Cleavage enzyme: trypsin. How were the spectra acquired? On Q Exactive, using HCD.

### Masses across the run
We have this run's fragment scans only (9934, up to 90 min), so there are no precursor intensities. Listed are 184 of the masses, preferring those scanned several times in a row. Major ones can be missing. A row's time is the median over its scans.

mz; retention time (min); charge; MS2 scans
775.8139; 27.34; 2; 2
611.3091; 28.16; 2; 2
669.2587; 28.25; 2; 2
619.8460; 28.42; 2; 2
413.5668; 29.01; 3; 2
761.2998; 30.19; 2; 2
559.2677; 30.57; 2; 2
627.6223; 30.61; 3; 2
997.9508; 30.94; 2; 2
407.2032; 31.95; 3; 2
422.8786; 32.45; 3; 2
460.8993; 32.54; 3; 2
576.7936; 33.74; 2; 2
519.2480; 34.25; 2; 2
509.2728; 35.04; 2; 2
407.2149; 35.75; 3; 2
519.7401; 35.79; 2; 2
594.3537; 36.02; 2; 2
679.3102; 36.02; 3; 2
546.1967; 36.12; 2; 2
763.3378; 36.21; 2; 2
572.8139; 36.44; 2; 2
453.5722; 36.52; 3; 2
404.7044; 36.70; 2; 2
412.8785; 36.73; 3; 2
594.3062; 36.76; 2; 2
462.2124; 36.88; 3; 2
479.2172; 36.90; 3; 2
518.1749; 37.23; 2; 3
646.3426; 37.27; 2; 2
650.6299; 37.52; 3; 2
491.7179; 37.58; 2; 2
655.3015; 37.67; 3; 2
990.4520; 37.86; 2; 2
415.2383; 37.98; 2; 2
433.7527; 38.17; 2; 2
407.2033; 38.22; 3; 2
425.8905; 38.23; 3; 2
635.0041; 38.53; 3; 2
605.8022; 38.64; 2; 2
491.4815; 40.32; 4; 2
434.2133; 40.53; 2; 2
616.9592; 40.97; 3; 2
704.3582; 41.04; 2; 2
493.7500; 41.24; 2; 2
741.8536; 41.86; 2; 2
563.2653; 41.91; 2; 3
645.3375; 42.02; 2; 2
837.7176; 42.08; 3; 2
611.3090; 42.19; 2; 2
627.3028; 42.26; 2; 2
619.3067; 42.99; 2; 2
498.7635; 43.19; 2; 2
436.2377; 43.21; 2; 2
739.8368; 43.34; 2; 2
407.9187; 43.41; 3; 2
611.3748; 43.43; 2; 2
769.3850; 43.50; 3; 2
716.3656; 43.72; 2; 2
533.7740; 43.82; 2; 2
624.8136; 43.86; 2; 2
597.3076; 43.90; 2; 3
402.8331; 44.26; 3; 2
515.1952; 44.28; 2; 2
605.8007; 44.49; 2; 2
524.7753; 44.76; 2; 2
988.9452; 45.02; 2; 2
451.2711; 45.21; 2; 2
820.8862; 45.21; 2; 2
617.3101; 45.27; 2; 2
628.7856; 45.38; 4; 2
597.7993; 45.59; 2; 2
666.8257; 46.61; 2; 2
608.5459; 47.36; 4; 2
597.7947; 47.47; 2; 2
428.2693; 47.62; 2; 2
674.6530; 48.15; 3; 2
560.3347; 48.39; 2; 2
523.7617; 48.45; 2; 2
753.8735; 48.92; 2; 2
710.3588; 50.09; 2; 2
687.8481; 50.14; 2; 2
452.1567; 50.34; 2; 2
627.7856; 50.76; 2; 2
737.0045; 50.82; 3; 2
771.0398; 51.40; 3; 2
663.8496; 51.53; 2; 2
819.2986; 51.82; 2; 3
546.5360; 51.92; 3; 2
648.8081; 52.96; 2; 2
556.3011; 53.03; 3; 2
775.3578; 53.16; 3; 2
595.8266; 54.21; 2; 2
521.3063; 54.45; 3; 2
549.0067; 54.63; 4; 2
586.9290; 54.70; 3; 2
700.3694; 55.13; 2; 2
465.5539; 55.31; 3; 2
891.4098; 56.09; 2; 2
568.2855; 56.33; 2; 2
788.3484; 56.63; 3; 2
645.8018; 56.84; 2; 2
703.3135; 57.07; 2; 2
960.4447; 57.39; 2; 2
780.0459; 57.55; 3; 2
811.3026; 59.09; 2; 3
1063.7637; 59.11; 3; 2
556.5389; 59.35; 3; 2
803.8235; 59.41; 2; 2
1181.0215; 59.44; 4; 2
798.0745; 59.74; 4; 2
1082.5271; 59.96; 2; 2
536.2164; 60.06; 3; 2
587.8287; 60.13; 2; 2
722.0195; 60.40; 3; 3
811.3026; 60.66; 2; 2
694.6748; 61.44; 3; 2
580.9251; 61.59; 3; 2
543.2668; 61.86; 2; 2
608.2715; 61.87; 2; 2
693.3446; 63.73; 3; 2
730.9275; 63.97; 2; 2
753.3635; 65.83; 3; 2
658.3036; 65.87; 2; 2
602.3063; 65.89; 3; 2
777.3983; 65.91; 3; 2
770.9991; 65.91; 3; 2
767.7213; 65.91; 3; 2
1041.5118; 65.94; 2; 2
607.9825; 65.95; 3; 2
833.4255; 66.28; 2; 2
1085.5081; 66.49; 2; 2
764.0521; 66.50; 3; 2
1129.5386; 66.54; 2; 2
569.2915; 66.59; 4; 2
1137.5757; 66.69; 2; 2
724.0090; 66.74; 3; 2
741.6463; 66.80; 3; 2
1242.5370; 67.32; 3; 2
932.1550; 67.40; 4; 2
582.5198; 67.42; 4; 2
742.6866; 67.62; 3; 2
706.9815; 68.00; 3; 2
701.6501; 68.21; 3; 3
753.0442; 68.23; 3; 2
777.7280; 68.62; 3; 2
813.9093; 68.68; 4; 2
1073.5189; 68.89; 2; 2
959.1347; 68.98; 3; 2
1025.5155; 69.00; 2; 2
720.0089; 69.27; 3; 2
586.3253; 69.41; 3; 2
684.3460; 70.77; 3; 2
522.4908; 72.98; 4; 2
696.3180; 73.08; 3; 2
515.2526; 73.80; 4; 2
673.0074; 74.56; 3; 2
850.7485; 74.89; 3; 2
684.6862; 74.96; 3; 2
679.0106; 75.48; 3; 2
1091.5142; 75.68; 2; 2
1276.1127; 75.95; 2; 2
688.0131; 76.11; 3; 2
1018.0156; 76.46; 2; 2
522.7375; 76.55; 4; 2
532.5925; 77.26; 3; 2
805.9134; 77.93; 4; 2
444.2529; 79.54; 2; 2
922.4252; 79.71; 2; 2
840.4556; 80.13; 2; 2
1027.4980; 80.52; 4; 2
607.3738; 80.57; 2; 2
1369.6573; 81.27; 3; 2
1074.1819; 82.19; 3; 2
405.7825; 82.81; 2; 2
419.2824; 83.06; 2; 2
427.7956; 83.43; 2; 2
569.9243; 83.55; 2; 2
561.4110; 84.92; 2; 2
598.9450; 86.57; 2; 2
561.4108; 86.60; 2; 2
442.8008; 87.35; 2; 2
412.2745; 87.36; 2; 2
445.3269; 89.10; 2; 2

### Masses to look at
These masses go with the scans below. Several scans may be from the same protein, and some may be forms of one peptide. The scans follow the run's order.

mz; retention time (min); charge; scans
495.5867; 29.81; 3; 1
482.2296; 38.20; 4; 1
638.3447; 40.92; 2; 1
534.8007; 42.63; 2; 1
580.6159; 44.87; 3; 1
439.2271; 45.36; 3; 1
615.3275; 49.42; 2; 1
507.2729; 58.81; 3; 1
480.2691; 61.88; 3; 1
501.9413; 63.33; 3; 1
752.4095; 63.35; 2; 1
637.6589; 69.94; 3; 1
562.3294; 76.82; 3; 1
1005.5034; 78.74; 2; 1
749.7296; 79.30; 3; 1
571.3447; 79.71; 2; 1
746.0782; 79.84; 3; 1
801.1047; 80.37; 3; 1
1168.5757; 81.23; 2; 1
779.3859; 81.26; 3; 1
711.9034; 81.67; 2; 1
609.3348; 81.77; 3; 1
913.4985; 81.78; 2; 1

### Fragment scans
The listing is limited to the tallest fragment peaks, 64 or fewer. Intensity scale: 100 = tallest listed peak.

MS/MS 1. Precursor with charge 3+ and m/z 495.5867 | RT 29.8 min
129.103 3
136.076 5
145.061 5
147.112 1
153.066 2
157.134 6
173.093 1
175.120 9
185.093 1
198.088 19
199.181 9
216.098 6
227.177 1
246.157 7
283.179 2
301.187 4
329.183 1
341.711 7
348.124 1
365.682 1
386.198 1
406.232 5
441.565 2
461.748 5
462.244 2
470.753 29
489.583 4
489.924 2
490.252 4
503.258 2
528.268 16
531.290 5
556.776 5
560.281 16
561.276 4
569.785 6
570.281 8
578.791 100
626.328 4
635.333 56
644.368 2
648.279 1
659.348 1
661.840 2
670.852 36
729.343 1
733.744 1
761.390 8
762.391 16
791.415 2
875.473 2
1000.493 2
Fragment annotation:
m/z 145.061: b2
m/z 175.120: y1
m/z 198.088: b3-H2O
m/z 216.098: b3
m/z 301.187: a4
m/z 329.183: b4
m/z 341.711: y5++
m/z 406.232: y6++
m/z 461.748: y7-H2O++
m/z 462.244: y7-NH3++
m/z 470.753: y7++
m/z 489.583: precursor-H2O+++
m/z 528.268: y8++
m/z 569.785: y9-H2O++
m/z 570.281: y9-NH3++
m/z 578.791: y9++
m/z 626.328: y10-H2O++
m/z 635.333: y10++
m/z 661.840: y11-H2O++
m/z 670.852: y11++
Rank 1: GSAITDEELHTRR
Confidence in the match: 0.99
Alternatives: nothing close

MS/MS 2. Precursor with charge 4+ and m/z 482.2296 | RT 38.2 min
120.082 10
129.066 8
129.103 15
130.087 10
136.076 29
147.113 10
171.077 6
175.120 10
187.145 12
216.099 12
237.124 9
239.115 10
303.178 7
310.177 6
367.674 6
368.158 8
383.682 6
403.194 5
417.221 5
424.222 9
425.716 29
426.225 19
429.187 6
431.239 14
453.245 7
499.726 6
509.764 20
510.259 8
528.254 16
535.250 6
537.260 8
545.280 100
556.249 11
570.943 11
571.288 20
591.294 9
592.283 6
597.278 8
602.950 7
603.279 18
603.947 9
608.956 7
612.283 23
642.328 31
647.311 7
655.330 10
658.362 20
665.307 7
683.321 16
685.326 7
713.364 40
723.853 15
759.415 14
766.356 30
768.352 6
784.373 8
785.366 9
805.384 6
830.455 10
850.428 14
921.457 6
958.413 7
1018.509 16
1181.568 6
Fragment annotation:
m/z 120.082: Imm-F
m/z 129.103: y1-H2O
m/z 130.087: y1-NH3
m/z 136.076: Imm-Y
m/z 147.113: y1
m/z 216.099: b2
m/z 310.177: y2
m/z 403.194: y14++++
m/z 424.222: y4
m/z 425.716: y8++
m/z 429.187: internal YHQ
m/z 509.764: y10++
m/z 537.260: y14+++
m/z 570.943: y15+++
m/z 571.288: y5
m/z 591.294: y11++
m/z 608.956: y16+++
m/z 642.328: y6
m/z 655.330: y12++
m/z 713.364: y7
m/z 723.853: y13++
m/z 805.384: y14++
m/z 850.428: y8
m/z 921.457: y9
m/z 1018.509: y10
m/z 1181.568: y11
Rank 1: TNTYHQYPAHAAFGGYK
Confidence in the match: 0.99
Alternatives: nothing close

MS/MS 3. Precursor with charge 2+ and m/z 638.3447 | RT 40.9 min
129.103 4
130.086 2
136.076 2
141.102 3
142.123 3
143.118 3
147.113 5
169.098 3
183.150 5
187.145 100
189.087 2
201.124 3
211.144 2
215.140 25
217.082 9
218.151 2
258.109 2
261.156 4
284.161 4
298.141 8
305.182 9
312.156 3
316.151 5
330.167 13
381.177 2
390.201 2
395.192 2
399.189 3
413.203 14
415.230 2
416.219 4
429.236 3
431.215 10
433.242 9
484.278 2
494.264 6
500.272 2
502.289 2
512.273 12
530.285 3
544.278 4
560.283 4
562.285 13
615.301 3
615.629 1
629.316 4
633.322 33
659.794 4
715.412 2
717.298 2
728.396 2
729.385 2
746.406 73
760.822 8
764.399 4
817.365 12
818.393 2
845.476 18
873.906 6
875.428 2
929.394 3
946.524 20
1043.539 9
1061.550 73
Fragment annotation:
m/z 129.103: y1-H2O
m/z 130.086: y1-NH3
m/z 147.113: y1
m/z 187.145: a2
m/z 189.087: internal DT-CO
m/z 201.124: y2-NH3
m/z 215.140: b2
m/z 217.082: internal DT
m/z 218.151: y2
m/z 258.109: internal EQ
m/z 298.141: internal DTV-H2O
m/z 305.182: y3
m/z 312.156: b3-H2O
m/z 316.151: internal DTV
m/z 330.167: b3
m/z 413.203: b4-H2O
m/z 415.230: y4-H2O
m/z 416.219: y4-NH3
m/z 429.236: internal IDTV
m/z 431.215: b4
m/z 433.242: y4
m/z 502.289: a5
m/z 512.273: b5-H2O
m/z 530.285: b5
m/z 544.278: y5-H2O
m/z 562.285: y5
m/z 633.322: y6
m/z 728.396: y7-H2O
m/z 729.385: y7-NH3
m/z 746.406: y7
m/z 845.476: y8
m/z 946.524: y9
m/z 1043.539: y10-H2O
m/z 1061.550: y10
Rank 1: TIDTVIAEQSAK
Confidence in the match: 0.99
Alternatives: nothing close

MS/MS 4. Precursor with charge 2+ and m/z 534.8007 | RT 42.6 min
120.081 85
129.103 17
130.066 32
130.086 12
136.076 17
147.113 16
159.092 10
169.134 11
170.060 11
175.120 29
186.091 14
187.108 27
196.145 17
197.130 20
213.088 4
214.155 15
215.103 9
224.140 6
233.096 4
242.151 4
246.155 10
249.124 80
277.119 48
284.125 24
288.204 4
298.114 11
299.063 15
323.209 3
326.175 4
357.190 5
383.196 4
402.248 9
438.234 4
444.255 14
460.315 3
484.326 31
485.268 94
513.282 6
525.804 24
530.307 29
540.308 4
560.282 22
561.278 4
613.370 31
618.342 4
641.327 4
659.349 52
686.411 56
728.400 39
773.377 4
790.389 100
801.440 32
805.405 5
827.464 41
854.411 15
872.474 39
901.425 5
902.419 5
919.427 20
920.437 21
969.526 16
Fragment annotation:
m/z 129.103: y1-H2O
m/z 130.086: y1-NH3
m/z 147.113: y1
m/z 169.134: a2
m/z 197.130: b2
m/z 284.125: internal PAD
m/z 383.196: b4
m/z 460.315: y4
m/z 485.268: y9++
m/z 525.804: precursor-H2O++
m/z 540.308: internal PETLV
m/z 686.411: y6
m/z 801.440: y7
m/z 805.405: b8-H2O
m/z 872.474: y8
m/z 969.526: y9
Rank 1: VPADPETLVK
Confidence in the match: 0.99
Alternatives: nothing close
Further peaks fit a co-eluting peptide: FEMEQNLR (2+), giving y1 175.120, b2 277.119, y2 288.204, y3 402.248, y4 530.307, y5 659.349, y6 790.389

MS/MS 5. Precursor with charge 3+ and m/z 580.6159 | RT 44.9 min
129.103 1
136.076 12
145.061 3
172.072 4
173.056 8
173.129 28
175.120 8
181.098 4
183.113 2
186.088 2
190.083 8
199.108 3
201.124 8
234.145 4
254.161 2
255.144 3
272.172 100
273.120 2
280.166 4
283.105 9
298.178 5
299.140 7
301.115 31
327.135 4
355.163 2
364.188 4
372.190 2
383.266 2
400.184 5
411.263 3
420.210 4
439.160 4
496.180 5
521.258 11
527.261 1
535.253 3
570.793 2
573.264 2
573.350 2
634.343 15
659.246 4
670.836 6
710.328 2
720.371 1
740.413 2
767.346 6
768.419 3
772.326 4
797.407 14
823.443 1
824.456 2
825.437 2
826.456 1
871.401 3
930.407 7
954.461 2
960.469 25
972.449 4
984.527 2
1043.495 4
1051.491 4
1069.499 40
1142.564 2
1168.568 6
Fragment annotation:
m/z 136.076: Imm-Y
m/z 145.061: a2
m/z 173.056: b2
m/z 175.120: y1
m/z 181.098: internal PT-H2O
m/z 186.088: internal GQ
m/z 199.108: internal PT
m/z 254.161: y2-H2O
m/z 255.144: y2-NH3
m/z 272.172: y2
m/z 273.120: a3
m/z 280.166: internal VPT-H2O
m/z 283.105: b3-H2O
m/z 298.178: internal VPT
m/z 301.115: b3
m/z 372.190: a4
m/z 400.184: b4
m/z 411.263: internal PTVL
m/z 439.160: internal HGED
m/z 573.264: y5
m/z 670.836: y12++
m/z 710.328: y6
m/z 720.371: y13++
m/z 767.346: y7
m/z 930.407: y8
m/z 1043.495: y9
m/z 1142.564: y10
Rank 1: DGQVPTVLYGHGEDPR
Confidence in the match: 0.99
Alternatives: nothing close
Further peaks fit a co-eluting peptide: SIYYITGESK (2+), giving b2 201.124, y2 234.145, b3 364.188, y4 420.210, y5 521.258, y6 634.343, y7 797.407, y8 960.469

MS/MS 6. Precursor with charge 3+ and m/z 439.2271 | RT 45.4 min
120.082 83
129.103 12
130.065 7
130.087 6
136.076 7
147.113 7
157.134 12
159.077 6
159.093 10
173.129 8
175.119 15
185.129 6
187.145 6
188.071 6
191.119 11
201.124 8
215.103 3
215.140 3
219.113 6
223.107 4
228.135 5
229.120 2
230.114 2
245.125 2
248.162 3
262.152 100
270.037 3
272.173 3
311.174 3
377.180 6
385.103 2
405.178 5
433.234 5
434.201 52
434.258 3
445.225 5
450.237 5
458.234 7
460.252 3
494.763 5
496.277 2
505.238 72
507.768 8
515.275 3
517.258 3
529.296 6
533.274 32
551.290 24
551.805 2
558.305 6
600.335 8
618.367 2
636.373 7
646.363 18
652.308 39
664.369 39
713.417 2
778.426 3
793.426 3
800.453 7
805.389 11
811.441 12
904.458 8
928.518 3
Fragment annotation:
m/z 120.082: Imm-F
m/z 136.076: Imm-Y
m/z 175.119: y1
m/z 187.145: internal TI-CO
m/z 191.119: internal FA-CO
m/z 215.140: internal TI
m/z 219.113: internal FA
m/z 245.125: y2-NH3
m/z 262.152: y2
m/z 377.180: y3
m/z 434.201: y4
m/z 450.237: b4
m/z 505.238: y5
m/z 533.274: b5-H2O
m/z 551.290: b5
m/z 636.373: a6
m/z 646.363: b6-H2O
m/z 652.308: y6
m/z 664.369: b6
m/z 793.426: b7-H2O
m/z 811.441: b7
Rank 1: KSYATIFAGDSR
Confidence in the match: 0.99
Alternatives: nothing close

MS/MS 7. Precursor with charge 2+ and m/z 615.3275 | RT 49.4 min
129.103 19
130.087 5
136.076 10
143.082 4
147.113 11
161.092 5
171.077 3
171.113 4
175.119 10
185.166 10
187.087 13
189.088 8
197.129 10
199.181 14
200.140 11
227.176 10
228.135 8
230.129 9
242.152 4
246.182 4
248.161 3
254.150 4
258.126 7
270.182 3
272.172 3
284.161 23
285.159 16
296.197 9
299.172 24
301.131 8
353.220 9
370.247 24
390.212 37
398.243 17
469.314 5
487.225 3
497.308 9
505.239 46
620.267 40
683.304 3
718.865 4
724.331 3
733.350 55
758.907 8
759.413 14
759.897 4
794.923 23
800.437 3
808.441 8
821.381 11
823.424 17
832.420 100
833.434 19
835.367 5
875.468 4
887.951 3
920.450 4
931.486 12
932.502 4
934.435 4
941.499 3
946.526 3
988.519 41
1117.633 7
Fragment annotation:
m/z 171.113: internal LG
m/z 175.119: y1
m/z 242.152: b3
m/z 270.182: internal LGV
m/z 299.172: b4
m/z 370.247: a5
m/z 390.212: y4
m/z 398.243: b5
m/z 469.314: a6
m/z 487.225: y5-H2O
m/z 497.308: b6
m/z 505.239: y5
m/z 620.267: y6
m/z 733.350: y7
m/z 823.424: b9-NH3
m/z 832.420: y8
m/z 931.486: y9
m/z 988.519: y10
Rank 1: GALGVVLDN[+0.9840]GSAR
Confidence in the match: 0.99
Alternatives: nothing close

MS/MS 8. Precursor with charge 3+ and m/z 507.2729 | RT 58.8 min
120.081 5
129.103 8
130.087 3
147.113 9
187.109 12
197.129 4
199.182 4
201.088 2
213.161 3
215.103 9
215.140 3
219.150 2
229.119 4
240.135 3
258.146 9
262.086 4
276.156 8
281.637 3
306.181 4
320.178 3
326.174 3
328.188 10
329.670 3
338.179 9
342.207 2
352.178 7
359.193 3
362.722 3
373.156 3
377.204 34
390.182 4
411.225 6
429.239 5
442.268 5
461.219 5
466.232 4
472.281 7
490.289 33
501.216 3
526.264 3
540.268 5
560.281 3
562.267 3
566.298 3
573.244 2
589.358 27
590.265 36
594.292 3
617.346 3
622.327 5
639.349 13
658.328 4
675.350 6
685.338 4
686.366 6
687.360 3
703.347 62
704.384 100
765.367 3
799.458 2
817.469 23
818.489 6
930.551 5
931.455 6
Fragment annotation:
m/z 129.103: y1-H2O
m/z 130.087: y1-NH3
m/z 147.113: y1
m/z 187.109: internal DV-CO
m/z 197.129: internal LT-H2O
m/z 201.088: internal AE
m/z 213.161: internal VL
m/z 215.103: internal DV
m/z 215.140: internal LT
m/z 229.119: internal ID
m/z 258.146: y2-H2O
m/z 262.086: b2
m/z 276.156: y2
m/z 328.188: internal IDV
m/z 352.178: b6++
m/z 359.193: y3-H2O
m/z 373.156: b3-NH3
m/z 377.204: y3
m/z 390.182: b3
m/z 429.239: internal DVLT
m/z 442.268: internal KAEL
m/z 461.219: b4
m/z 466.232: b8++
m/z 472.281: y4-H2O
m/z 490.289: y4
m/z 526.264: b5-CH4SO
m/z 562.267: a5
m/z 589.358: y5
m/z 590.265: b5
m/z 639.349: b6-CH4SO
m/z 675.350: a6
m/z 685.338: b6-H2O
m/z 687.360: b12++
m/z 703.347: b6
m/z 704.384: y6
m/z 799.458: y7-H2O
m/z 817.469: y7
m/z 930.551: y8
m/z 931.455: b8
Rank 1: M[+15.9949]NKAELIDVLTEK
Confidence in the match: 0.99
Alternatives: nothing close

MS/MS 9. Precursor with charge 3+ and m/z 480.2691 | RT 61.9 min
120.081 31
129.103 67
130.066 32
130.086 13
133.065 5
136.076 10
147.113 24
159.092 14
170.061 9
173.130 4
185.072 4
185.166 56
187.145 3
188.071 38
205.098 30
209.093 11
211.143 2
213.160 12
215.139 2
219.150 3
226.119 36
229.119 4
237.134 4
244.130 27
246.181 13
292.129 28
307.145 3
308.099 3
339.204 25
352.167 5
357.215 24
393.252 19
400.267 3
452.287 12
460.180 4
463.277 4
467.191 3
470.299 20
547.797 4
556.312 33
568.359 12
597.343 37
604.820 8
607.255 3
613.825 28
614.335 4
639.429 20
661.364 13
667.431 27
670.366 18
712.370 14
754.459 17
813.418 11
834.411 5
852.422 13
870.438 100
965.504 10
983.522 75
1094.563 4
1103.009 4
Fragment annotation:
m/z 120.081: Imm-F
m/z 129.103: y1-H2O
m/z 130.086: y1-NH3
m/z 147.113: y1
m/z 185.166: a2
m/z 205.098: internal GF
m/z 213.160: b2
m/z 229.119: internal LD
m/z 244.130: internal DK
m/z 246.181: y2
m/z 352.167: internal GFF
m/z 357.215: internal LDK
m/z 393.252: y3
m/z 467.191: internal DGFF
m/z 470.299: internal LDKL
m/z 547.797: y10-NH3++
m/z 556.312: y10++
m/z 597.343: y5
m/z 604.820: y11-H2O++
m/z 613.825: y11++
m/z 661.364: y12-H2O++
m/z 670.366: y12++
m/z 712.370: y6
m/z 813.418: y7
m/z 852.422: y8-H2O
m/z 870.438: y8
m/z 965.504: y9-H2O
m/z 983.522: y9
Rank 1: VLDKLGTDGFFVK
Confidence in the match: 0.99
Alternatives: nothing close

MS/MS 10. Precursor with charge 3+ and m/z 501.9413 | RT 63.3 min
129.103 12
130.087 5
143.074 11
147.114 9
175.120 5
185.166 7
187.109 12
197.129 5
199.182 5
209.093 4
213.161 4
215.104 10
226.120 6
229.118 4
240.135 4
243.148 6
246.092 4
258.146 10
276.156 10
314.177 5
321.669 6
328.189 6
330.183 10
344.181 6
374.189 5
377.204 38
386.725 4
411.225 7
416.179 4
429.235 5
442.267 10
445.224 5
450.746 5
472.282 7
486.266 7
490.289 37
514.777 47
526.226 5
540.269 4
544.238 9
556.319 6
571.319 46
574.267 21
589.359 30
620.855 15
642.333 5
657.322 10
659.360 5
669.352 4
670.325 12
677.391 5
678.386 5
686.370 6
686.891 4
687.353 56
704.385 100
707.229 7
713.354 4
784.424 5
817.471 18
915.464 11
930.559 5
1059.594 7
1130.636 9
Relative to scan 8, this peptide measures about 15.99 Da lighter. Recurring here: that scan's y1, y2, y3, y4, y5, y6, y7 and y8. Shifted by that mass: that scan's b2 to 246.092, b3 to 374.189, b4 to 445.224, b5 to 574.267, b6 to 687.353.
Fragment annotation:
m/z 129.103: y1-H2O
m/z 130.087: y1-NH3
m/z 147.114: y1
m/z 185.166: internal VL-CO
m/z 187.109: internal DV-CO
m/z 213.161: internal VL
m/z 215.104: internal DV
m/z 229.118: internal ID
m/z 243.148: internal NK
m/z 246.092: b2
m/z 258.146: y2-H2O
m/z 276.156: y2
m/z 328.189: internal IDV
m/z 344.181: b6++
m/z 374.189: b3
m/z 377.204: y3
m/z 429.235: internal DVLT
m/z 442.267: internal KAEL
m/z 445.224: b4
m/z 472.282: y4-H2O
m/z 490.289: y4
m/z 574.267: b5
m/z 589.359: y5
m/z 659.360: a6
m/z 670.325: b6-NH3
m/z 686.370: y6-H2O
m/z 686.891: y12++
m/z 687.353: b6
m/z 704.385: y6
m/z 817.471: y7
m/z 915.464: b8
m/z 930.559: y8
m/z 1059.594: y9
m/z 1130.636: y10
Rank 1: MNKAELIDVLTEK
Confidence in the match: 0.99
Alternatives: nothing close

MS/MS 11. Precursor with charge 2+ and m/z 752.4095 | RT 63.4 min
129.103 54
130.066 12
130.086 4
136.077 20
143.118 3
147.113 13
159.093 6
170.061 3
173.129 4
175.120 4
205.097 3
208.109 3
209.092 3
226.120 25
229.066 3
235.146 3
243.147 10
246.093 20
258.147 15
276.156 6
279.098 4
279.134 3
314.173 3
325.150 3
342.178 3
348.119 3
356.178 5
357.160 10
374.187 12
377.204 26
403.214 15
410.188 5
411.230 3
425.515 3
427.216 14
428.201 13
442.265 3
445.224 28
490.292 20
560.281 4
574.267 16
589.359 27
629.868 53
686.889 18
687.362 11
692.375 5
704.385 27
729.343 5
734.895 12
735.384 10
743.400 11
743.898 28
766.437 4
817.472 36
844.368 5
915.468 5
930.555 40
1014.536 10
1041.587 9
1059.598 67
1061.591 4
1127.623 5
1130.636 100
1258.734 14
Same neutral mass as scan 10, at another charge and at about the same time. The peaks in common include scan 10's y4, y5, y6, y7, y8, y9, y10 and y12++.
Fragment annotation:
m/z 129.103: y1-H2O
m/z 130.086: y1-NH3
m/z 147.113: y1
m/z 229.066: b2-NH3
m/z 243.147: internal NK
m/z 246.093: b2
m/z 258.147: y2-H2O
m/z 276.156: y2
m/z 314.173: internal AEL
m/z 356.178: b3-H2O
m/z 357.160: b3-NH3
m/z 374.187: b3
m/z 377.204: y3
m/z 427.216: b4-H2O
m/z 428.201: b4-NH3
m/z 445.224: b4
m/z 490.292: y4
m/z 574.267: b5
m/z 589.359: y5
m/z 629.868: y11++
m/z 686.889: y12++
m/z 704.385: y6
m/z 743.400: precursor-H2O++
m/z 743.898: precursor-NH3++
m/z 817.472: y7
m/z 915.468: b8
m/z 930.555: y8
m/z 1014.536: b9
m/z 1041.587: y9-H2O
m/z 1059.598: y9
m/z 1127.623: b10
m/z 1130.636: y10
m/z 1258.734: y11
Rank 1: MNKAELIDVLTEK
Confidence in the match: 0.99
Alternatives: nothing close

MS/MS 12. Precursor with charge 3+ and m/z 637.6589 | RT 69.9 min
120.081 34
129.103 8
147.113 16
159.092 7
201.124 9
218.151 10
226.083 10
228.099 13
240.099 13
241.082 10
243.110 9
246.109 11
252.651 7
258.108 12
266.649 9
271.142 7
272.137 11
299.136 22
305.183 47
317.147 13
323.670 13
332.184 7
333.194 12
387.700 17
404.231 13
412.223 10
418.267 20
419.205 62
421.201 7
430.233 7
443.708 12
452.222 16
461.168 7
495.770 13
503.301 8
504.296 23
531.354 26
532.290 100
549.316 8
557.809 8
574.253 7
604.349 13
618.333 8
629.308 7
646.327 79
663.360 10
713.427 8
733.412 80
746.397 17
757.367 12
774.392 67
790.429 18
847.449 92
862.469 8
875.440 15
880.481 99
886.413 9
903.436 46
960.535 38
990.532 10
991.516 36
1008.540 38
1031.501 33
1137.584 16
Fragment annotation:
m/z 120.081: Imm-F
m/z 129.103: y1-H2O
m/z 147.113: y1
m/z 201.124: y2-NH3
m/z 218.151: y2
m/z 240.099: internal QE-H2O
m/z 243.110: internal NQ
m/z 258.108: internal QE
m/z 266.649: b4++
m/z 272.137: b2
m/z 305.183: y3
m/z 323.670: b5++
m/z 387.700: b6++
m/z 418.267: y4
m/z 419.205: b3
m/z 443.708: b7-NH3++
m/z 452.222: b7++
m/z 495.770: y9-H2O++
m/z 504.296: a4
m/z 531.354: y5
m/z 532.290: b4
m/z 629.308: b5-NH3
m/z 646.327: b5
m/z 733.412: y7
m/z 746.397: a6
m/z 757.367: b6-NH3
m/z 774.392: b6
m/z 862.469: y8-H2O
m/z 875.440: a7
m/z 880.481: y8
m/z 886.413: b7-NH3
m/z 903.436: b7
m/z 990.532: y9-H2O
m/z 991.516: y9-NH3
m/z 1008.540: y9
m/z 1031.501: b8
m/z 1137.584: y10
Rank 1: RDFLNQEQFSDLLSAK
Confidence in the match: 0.99
Alternatives: nothing close

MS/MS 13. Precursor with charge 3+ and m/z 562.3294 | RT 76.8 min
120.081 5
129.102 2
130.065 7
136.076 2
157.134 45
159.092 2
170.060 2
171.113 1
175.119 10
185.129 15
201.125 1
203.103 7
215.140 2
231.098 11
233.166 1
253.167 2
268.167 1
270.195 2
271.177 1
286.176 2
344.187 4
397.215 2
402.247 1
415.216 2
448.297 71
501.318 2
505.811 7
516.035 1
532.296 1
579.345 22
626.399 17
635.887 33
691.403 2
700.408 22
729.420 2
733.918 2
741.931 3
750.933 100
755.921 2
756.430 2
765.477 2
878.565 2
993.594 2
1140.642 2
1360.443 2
Fragment annotation:
m/z 120.081: Imm-F
m/z 157.134: a2
m/z 175.119: y1
m/z 185.129: b2
m/z 203.103: internal TE-CO
m/z 215.140: internal IT
m/z 231.098: internal TE
m/z 268.167: b3-H2O
m/z 270.195: y2-H2O
m/z 271.177: y2-NH3
m/z 286.176: b3
m/z 415.216: b4
m/z 448.297: y8++
m/z 505.811: y9++
m/z 579.345: y10++
m/z 626.399: y6
m/z 635.887: y11++
m/z 691.403: y12-H2O++
m/z 700.408: y12++
m/z 741.931: y13-H2O++
m/z 750.933: y13++
m/z 765.477: y7-NH3
m/z 878.565: y8-NH3
m/z 993.594: y9-NH3
Rank 1: AITEIFDLRPGAIIR
Confidence in the match: 0.99
Alternatives: nothing close

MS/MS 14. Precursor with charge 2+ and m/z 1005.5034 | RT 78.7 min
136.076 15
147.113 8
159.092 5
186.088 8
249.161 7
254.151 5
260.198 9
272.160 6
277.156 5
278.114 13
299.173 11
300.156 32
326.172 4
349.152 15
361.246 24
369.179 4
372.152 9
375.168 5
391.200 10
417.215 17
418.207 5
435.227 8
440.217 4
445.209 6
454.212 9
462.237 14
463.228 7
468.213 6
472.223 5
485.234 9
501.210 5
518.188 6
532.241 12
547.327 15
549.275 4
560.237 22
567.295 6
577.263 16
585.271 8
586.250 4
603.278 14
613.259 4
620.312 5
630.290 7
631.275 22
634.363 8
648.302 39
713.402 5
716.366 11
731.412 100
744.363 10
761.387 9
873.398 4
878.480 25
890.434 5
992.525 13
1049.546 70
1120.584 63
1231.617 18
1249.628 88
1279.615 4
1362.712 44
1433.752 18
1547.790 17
Fragment annotation:
m/z 136.076: Imm-Y
m/z 147.113: y1
m/z 159.092: Imm-W
m/z 186.088: internal NA
m/z 249.161: internal LY-CO
m/z 260.198: y2
m/z 272.160: a3
m/z 277.156: internal LY
m/z 278.114: internal YN
m/z 299.173: internal NAI
m/z 300.156: b3
m/z 349.152: internal YNA
m/z 361.246: y3
m/z 372.152: internal EAGN
m/z 375.168: internal SWT
m/z 391.200: internal LYN
m/z 445.209: b4-H2O
m/z 462.237: internal LYNA
m/z 472.223: internal PSWT
m/z 547.327: y4
m/z 560.237: b5-NH3
m/z 577.263: b5
m/z 630.290: b6-H2O
m/z 631.275: b6-NH3
m/z 634.363: y5
m/z 648.302: b6
m/z 713.402: y6-H2O
m/z 731.412: y6
m/z 744.363: b7-NH3
m/z 761.387: b7
m/z 873.398: b8-NH3
m/z 878.480: y7
m/z 890.434: b8
m/z 992.525: y8
m/z 1049.546: y9
m/z 1120.584: y10
m/z 1231.617: y11-H2O
m/z 1249.628: y11
m/z 1362.712: y12
m/z 1433.752: y13
m/z 1547.790: y14
Rank 1: ADLYNAIEAGNFPSWTLK
Confidence in the match: 0.99
Alternatives: nothing close

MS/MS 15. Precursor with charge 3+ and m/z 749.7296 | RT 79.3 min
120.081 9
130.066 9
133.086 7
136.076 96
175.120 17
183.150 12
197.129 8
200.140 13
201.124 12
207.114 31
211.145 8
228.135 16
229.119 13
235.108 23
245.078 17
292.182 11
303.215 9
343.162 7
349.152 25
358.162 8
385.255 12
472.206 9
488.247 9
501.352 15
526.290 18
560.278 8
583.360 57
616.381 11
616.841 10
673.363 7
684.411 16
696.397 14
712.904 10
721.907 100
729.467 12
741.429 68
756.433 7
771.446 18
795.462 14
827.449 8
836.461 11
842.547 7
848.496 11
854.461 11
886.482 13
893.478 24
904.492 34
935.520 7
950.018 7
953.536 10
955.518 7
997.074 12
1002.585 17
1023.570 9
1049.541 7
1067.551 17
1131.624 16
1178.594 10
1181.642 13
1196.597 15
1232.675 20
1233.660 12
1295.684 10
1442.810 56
Fragment annotation:
m/z 136.076: Imm-Y
m/z 175.120: y1
m/z 183.150: internal PL-CO
m/z 197.129: internal VP
m/z 200.140: internal NL-CO
m/z 201.124: internal LD-CO
m/z 207.114: a2
m/z 211.145: internal PL
m/z 228.135: internal NL
m/z 229.119: internal LD
m/z 235.108: b2
m/z 245.078: internal DE
m/z 303.215: y2
m/z 343.162: internal NLD
m/z 349.152: b3
m/z 358.162: internal LDE
m/z 385.255: y3-NH3
m/z 472.206: internal NLDE
m/z 501.352: y4
m/z 616.381: y5
m/z 616.841: y10++
m/z 712.904: y12-H2O++
m/z 721.907: y12++
m/z 729.467: y6
m/z 771.446: y13++
m/z 827.449: y14-NH3++
m/z 842.547: y7
m/z 893.478: y15++
m/z 950.018: y16++
m/z 1002.585: y8
m/z 1131.624: y9
m/z 1232.675: y10
m/z 1442.810: y12
Rank 1: YANLDEVPLTEC[+57.0215]LLDVVKR
Confidence in the match: 0.99
Alternatives: nothing close

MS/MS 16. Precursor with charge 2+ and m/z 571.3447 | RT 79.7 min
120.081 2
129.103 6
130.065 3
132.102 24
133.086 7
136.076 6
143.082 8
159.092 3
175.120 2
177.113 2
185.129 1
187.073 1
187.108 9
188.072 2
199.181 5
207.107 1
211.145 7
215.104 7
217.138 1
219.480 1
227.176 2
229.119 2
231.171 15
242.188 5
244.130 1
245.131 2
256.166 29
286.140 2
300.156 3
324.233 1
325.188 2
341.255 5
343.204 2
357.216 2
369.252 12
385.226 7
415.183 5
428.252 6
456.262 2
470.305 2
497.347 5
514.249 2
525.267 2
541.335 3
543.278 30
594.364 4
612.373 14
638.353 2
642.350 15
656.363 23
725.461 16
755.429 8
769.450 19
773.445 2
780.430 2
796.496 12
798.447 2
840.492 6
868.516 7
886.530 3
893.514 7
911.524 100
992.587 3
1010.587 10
Fragment annotation:
m/z 132.102: y1
m/z 143.082: b2
m/z 185.129: internal AL
m/z 187.073: internal AD
m/z 187.108: internal DV-CO
m/z 199.181: internal LL-CO
m/z 215.104: internal DV
m/z 227.176: internal LL
m/z 229.119: internal DL
m/z 231.171: y2
m/z 242.188: internal LK
m/z 244.130: internal KD
m/z 256.166: b3
m/z 286.140: internal ADV
m/z 300.156: internal DLA
m/z 341.255: a4
m/z 357.216: internal LKD
m/z 369.252: b4
m/z 415.183: internal DLAD
m/z 428.252: internal KDLA
m/z 456.262: b9++
m/z 497.347: b5
m/z 594.364: b6-H2O
m/z 612.373: b6
m/z 725.461: b7
m/z 755.429: y7-H2O
m/z 773.445: y7
m/z 796.496: b8
m/z 868.516: y8-H2O
m/z 886.530: y8
m/z 893.514: b9-H2O
m/z 911.524: b9
m/z 992.587: b10-H2O
m/z 1010.587: b10
Rank 1: AALLKDLADVL
Confidence in the match: 0.99
Alternatives: nothing close

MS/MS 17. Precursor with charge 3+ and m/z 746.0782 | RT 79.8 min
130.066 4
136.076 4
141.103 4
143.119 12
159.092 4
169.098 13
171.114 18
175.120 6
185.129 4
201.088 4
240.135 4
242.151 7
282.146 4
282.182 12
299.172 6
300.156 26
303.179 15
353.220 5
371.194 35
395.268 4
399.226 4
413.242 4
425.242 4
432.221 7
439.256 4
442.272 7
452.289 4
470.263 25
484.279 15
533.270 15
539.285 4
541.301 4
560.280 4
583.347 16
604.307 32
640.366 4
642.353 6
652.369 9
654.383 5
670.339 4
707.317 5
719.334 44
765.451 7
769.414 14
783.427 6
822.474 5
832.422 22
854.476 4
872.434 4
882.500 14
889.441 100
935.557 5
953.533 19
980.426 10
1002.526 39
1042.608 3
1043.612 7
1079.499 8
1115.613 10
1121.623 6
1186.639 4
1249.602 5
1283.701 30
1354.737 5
Fragment annotation:
m/z 141.103: internal AP-CO
m/z 143.119: a2
m/z 169.098: internal AP
m/z 171.114: b2
m/z 175.120: y1
m/z 185.129: internal IA
m/z 201.088: internal EA
m/z 240.135: internal APA
m/z 282.146: b3-H2O
m/z 282.182: internal IAP
m/z 300.156: b3
m/z 303.179: y2
m/z 353.220: internal IAPA
m/z 371.194: b4
m/z 395.268: internal PAII
m/z 399.226: internal VEAV
m/z 413.242: internal EAVL
m/z 432.221: y3
m/z 452.289: internal PAIIG
m/z 470.263: b5
m/z 533.270: y4
m/z 583.347: b6
m/z 604.307: y5
m/z 640.366: b7
m/z 642.353: y12++
m/z 719.334: y6
m/z 769.414: b8
m/z 832.422: y7
m/z 882.500: b9
m/z 889.441: y8
m/z 953.533: b10
m/z 1002.526: y9
m/z 1115.613: y10
m/z 1121.623: b12
m/z 1186.639: y11
m/z 1283.701: y12
m/z 1354.737: y13
Rank 1: AVEAVLGEIAPAIIGIDATEQR
Confidence in the match: 0.99
Alternatives: nothing close
Further peaks fit a co-eluting peptide: LQGIVSWGSGC[+57.0215]AQK (2+), giving b2 242.151, b3 299.172, y7 707.317, y9 980.426, y10 1079.499, y12 1249.602

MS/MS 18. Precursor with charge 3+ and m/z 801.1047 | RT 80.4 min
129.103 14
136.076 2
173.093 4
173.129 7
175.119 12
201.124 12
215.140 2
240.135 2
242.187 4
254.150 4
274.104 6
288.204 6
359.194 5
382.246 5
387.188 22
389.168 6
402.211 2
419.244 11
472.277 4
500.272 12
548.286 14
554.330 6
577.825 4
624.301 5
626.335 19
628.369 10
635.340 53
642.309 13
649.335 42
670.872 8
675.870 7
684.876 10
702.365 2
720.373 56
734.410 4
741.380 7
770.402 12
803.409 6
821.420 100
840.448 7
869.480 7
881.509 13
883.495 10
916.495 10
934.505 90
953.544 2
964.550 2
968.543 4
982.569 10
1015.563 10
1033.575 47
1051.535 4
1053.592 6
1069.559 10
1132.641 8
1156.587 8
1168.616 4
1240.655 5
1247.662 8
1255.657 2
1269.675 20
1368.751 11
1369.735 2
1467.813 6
Fragment annotation:
m/z 173.093: internal TA
m/z 173.129: a2
m/z 175.119: y1
m/z 201.124: b2
m/z 215.140: internal LT
m/z 240.135: b3-H2O
m/z 242.187: internal IK
m/z 254.150: internal PGV
m/z 274.104: internal SGE
m/z 288.204: y2
m/z 359.194: a4
m/z 382.246: internal KPGV
m/z 387.188: b4
m/z 389.168: internal TATD
m/z 419.244: y3
m/z 472.277: a5
m/z 500.272: b5
m/z 548.286: y4
m/z 577.825: b12++
m/z 626.335: b13-H2O++
m/z 628.369: b6
m/z 635.340: b13++
m/z 649.335: y5
m/z 675.870: b14-H2O++
m/z 684.876: b14++
m/z 702.365: y6-H2O
m/z 720.373: y6
m/z 734.410: b15++
m/z 803.409: y7-H2O
m/z 821.420: y7
m/z 881.509: b9
m/z 916.495: y8-H2O
m/z 934.505: y8
m/z 964.550: b10-H2O
m/z 982.569: b10
m/z 1015.563: y9-H2O
m/z 1033.575: y9
m/z 1053.592: b11
m/z 1132.641: y10
m/z 1247.662: y11
m/z 1269.675: b13
m/z 1368.751: b14
m/z 1467.813: b15
Rank 1: LSGEIKPGVTATDVVLTATEMLR
Confidence in the match: 0.99
Alternatives: nothing close

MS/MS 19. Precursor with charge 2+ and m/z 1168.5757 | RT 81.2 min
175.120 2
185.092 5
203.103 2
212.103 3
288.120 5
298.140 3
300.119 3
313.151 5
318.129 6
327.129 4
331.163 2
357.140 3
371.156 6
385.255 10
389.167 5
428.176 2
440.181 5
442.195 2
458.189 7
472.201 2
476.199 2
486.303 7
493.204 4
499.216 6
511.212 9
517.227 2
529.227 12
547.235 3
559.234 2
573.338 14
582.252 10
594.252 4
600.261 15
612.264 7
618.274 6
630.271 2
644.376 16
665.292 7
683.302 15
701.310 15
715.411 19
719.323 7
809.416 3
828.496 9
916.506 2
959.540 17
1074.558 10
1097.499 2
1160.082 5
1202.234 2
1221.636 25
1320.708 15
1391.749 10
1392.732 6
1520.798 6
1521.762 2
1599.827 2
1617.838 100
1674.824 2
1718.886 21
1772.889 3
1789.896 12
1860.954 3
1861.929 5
Fragment annotation:
m/z 175.120: y1
m/z 185.092: b2-H2O
m/z 203.103: b2
m/z 288.120: internal TDA
m/z 298.140: internal PEA
m/z 300.119: b3-H2O
m/z 318.129: b3
m/z 331.163: internal SAAT
m/z 371.156: b4-H2O
m/z 385.255: y3
m/z 389.167: b4
m/z 458.189: b5-H2O
m/z 476.199: b5
m/z 486.303: y4
m/z 529.227: b6-H2O
m/z 547.235: b6
m/z 573.338: y5
m/z 600.261: b7-H2O
m/z 618.274: b7
m/z 644.376: y6
m/z 701.310: b8-H2O
m/z 715.411: y7
m/z 719.323: b8
m/z 809.416: y15++
m/z 828.496: y8
m/z 959.540: y9
m/z 1074.558: y10
m/z 1097.499: b12-H2O
m/z 1160.082: precursor-NH3++
m/z 1221.636: y11
m/z 1320.708: y12
m/z 1391.749: y13
m/z 1520.798: y14
m/z 1599.827: y15-H2O
m/z 1617.838: y15
m/z 1718.886: y16
m/z 1772.889: y17-NH3
m/z 1789.896: y17
m/z 1860.954: y18
Rank 1: TTDASAATPEAVFDMIAASTPLR
Confidence in the match: 0.99
Alternatives: nothing close

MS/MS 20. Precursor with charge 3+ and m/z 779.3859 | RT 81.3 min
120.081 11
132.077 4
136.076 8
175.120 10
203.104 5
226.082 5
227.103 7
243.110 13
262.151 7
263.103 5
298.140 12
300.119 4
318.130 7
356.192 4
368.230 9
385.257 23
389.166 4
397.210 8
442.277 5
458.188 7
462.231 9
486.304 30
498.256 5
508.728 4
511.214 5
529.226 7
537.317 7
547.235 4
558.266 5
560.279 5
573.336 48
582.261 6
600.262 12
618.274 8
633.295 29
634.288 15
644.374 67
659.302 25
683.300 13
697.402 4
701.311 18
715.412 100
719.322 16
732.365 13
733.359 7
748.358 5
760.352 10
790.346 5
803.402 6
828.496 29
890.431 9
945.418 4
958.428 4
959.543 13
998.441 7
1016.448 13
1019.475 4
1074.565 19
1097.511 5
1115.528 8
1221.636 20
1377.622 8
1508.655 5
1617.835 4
Same neutral mass as scan 19, in a different charge state and at about the same time. The peaks in common include scan 19's y5, y6, y7, y8, y9, y10, y11 and y15.
Fragment annotation:
m/z 120.081: Imm-F
m/z 175.120: y1
m/z 203.104: b2
m/z 227.103: internal PE
m/z 263.103: internal FD
m/z 298.140: internal PEA
m/z 300.119: b3-H2O
m/z 318.130: b3
m/z 368.230: y3-NH3
m/z 385.257: y3
m/z 389.166: b4
m/z 397.210: internal PEAV
m/z 458.188: b5-H2O
m/z 486.304: y4
m/z 529.226: b6-H2O
m/z 547.235: b6
m/z 573.336: y5
m/z 600.262: b7-H2O
m/z 618.274: b7
m/z 644.374: y6
m/z 659.302: internal PEAVFD
m/z 697.402: y7-H2O
m/z 701.311: b8-H2O
m/z 715.412: y7
m/z 719.322: b8
m/z 828.496: y8
m/z 945.418: b10
m/z 959.543: y9
m/z 998.441: b11-H2O
m/z 1016.448: b11
m/z 1074.565: y10
m/z 1097.511: b12-H2O
m/z 1115.528: b12
m/z 1221.636: y11
m/z 1377.622: b14
m/z 1508.655: b15
m/z 1617.835: y15
Rank 1: TTDASAATPEAVFDMIAASTPLR
Confidence in the match: 0.99
Alternatives: nothing close

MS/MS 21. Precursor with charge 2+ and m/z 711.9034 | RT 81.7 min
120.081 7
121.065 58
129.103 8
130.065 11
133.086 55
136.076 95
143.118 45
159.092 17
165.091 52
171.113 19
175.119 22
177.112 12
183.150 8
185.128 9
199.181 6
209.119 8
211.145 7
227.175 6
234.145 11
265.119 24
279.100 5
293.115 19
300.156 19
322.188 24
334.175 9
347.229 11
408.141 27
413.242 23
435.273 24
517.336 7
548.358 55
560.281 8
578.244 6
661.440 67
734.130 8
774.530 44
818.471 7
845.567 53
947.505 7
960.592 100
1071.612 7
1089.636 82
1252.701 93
Fragment annotation:
m/z 120.081: Imm-F
m/z 136.076: Imm-Y
m/z 143.118: a2
m/z 171.113: b2
m/z 175.119: y1
m/z 185.128: internal AL
m/z 199.181: internal LI-CO
m/z 227.175: internal LI
m/z 265.119: internal YE-CO
m/z 293.115: internal YE
m/z 300.156: internal DAL
m/z 322.188: y2
m/z 334.175: b3
m/z 408.141: internal YED
m/z 413.242: internal DALI
m/z 435.273: y3
m/z 548.358: y4
m/z 578.244: b5
m/z 661.440: y5
m/z 774.530: y6
m/z 845.567: y7
m/z 960.592: y8
m/z 1071.612: y9-H2O
m/z 1089.636: y9
m/z 1252.701: y10
Rank 1: AVYEDALILLFR
Confidence in the match: 0.99
Alternatives: nothing close

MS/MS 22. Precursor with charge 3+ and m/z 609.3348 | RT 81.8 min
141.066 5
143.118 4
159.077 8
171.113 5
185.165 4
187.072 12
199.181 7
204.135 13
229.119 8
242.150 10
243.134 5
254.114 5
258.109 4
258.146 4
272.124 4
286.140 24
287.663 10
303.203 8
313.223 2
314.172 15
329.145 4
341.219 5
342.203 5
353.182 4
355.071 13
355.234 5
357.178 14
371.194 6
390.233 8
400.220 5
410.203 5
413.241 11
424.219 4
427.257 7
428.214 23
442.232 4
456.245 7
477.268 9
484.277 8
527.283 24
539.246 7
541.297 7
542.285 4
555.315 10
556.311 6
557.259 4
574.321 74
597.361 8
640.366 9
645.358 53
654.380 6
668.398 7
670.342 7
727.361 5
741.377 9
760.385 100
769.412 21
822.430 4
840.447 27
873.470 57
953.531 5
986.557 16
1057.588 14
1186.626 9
Fragment annotation:
m/z 143.118: internal VA-CO
m/z 159.077: a2
m/z 171.113: internal VA
m/z 187.072: b2
m/z 204.135: y2
m/z 229.119: internal ID
m/z 242.150: internal VAA
m/z 243.134: internal IE
m/z 254.114: internal PSS-H2O
m/z 258.146: a3
m/z 272.124: internal PSS
m/z 286.140: b3
m/z 287.663: y6++
m/z 303.203: y3
m/z 314.172: internal IEA
m/z 341.219: internal VAAV
m/z 342.203: internal VIE
m/z 355.234: internal AAVI
m/z 357.178: b4
m/z 371.194: internal PSSV
m/z 390.233: y4
m/z 400.220: a5
m/z 410.203: b5-H2O
m/z 413.241: internal AVIE
m/z 427.257: internal IEAL
m/z 428.214: b5
m/z 477.268: y5
m/z 527.283: b6
m/z 556.311: y6-H2O
m/z 574.321: y6
m/z 640.366: b7
m/z 645.358: y7
m/z 760.385: y8
m/z 769.412: b8
m/z 822.430: b9-H2O
m/z 840.447: b9
m/z 873.470: y9
m/z 953.531: b10
m/z 986.557: y10
m/z 1057.588: y11
m/z 1186.626: y12
Rank 1: ADVAAVIEALIDAPSSVGK
Confidence in the match: 0.99
Alternatives: nothing close

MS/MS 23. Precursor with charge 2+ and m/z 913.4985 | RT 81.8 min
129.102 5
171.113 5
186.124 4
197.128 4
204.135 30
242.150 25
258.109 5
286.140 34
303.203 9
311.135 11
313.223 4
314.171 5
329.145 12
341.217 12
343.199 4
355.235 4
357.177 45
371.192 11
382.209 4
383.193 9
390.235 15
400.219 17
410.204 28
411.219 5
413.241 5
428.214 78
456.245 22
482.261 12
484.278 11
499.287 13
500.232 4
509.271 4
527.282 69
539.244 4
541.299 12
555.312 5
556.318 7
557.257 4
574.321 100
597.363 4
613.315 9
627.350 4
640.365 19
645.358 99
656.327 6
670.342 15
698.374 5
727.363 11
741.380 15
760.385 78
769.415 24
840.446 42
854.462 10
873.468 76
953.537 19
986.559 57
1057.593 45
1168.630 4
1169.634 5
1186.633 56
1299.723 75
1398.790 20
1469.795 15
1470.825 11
The same neutral mass as scan 22, at another charge and at about the same time. The peaks in common include scan 22's y4, y6, y7, y8, y9, y10, y11 and y12.
Fragment annotation:
m/z 129.102: y1-H2O
m/z 171.113: internal VA
m/z 186.124: y2-H2O
m/z 204.135: y2
m/z 242.150: internal VAA
m/z 286.140: b3
m/z 303.203: y3
m/z 314.171: internal IEA
m/z 341.217: internal VAAV
m/z 355.235: internal AAVI
m/z 357.177: b4
m/z 371.192: internal PSSV
m/z 390.235: y4
m/z 400.219: a5
m/z 410.204: b5-H2O
m/z 413.241: internal AVIE
m/z 428.214: b5
m/z 499.287: a6
m/z 509.271: b6-H2O
m/z 527.282: b6
m/z 574.321: y6
m/z 627.350: y7-H2O
m/z 640.365: b7
m/z 645.358: y7
m/z 760.385: y8
m/z 769.415: b8
m/z 840.446: b9
m/z 873.468: y9
m/z 953.537: b10
m/z 986.559: y10
m/z 1057.593: y11
m/z 1168.630: y12-H2O
m/z 1169.634: y12-H2O 13C
m/z 1186.633: y12
m/z 1299.723: y13
m/z 1398.790: y14
Rank 1: ADVAAVIEALIDAPSSVGK
Confidence in the match: 0.99
Alternatives: nothing close

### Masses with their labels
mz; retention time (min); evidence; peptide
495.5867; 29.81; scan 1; GSAITDEELHTRR
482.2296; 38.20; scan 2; TNTYHQYPAHAAFGGYK
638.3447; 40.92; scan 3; TIDTVIAEQSAK
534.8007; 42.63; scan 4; VPADPETLVK
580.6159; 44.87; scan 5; DGQVPTVLYGHGEDPR
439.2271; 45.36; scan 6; KSYATIFAGDSR
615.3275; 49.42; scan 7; GALGVVLDN[+0.9840]GSAR
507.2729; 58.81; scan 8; M[+15.9949]NKAELIDVLTEK
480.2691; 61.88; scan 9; VLDKLGTDGFFVK
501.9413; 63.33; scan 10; MNKAELIDVLTEK
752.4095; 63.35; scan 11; MNKAELIDVLTEK
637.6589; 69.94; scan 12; RDFLNQEQFSDLLSAK
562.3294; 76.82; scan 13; AITEIFDLRPGAIIR
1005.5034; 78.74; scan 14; ADLYNAIEAGNFPSWTLK
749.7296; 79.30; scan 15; YANLDEVPLTEC[+57.0215]LLDVVKR
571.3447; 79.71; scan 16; AALLKDLADVL
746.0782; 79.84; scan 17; AVEAVLGEIAPAIIGIDATEQR
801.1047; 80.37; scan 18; LSGEIKPGVTATDVVLTATEMLR
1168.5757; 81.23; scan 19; TTDASAATPEAVFDMIAASTPLR
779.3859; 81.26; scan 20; TTDASAATPEAVFDMIAASTPLR
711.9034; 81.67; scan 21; AVYEDALILLFR
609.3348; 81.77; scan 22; ADVAAVIEALIDAPSSVGK
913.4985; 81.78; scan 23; ADVAAVIEALIDAPSSVGK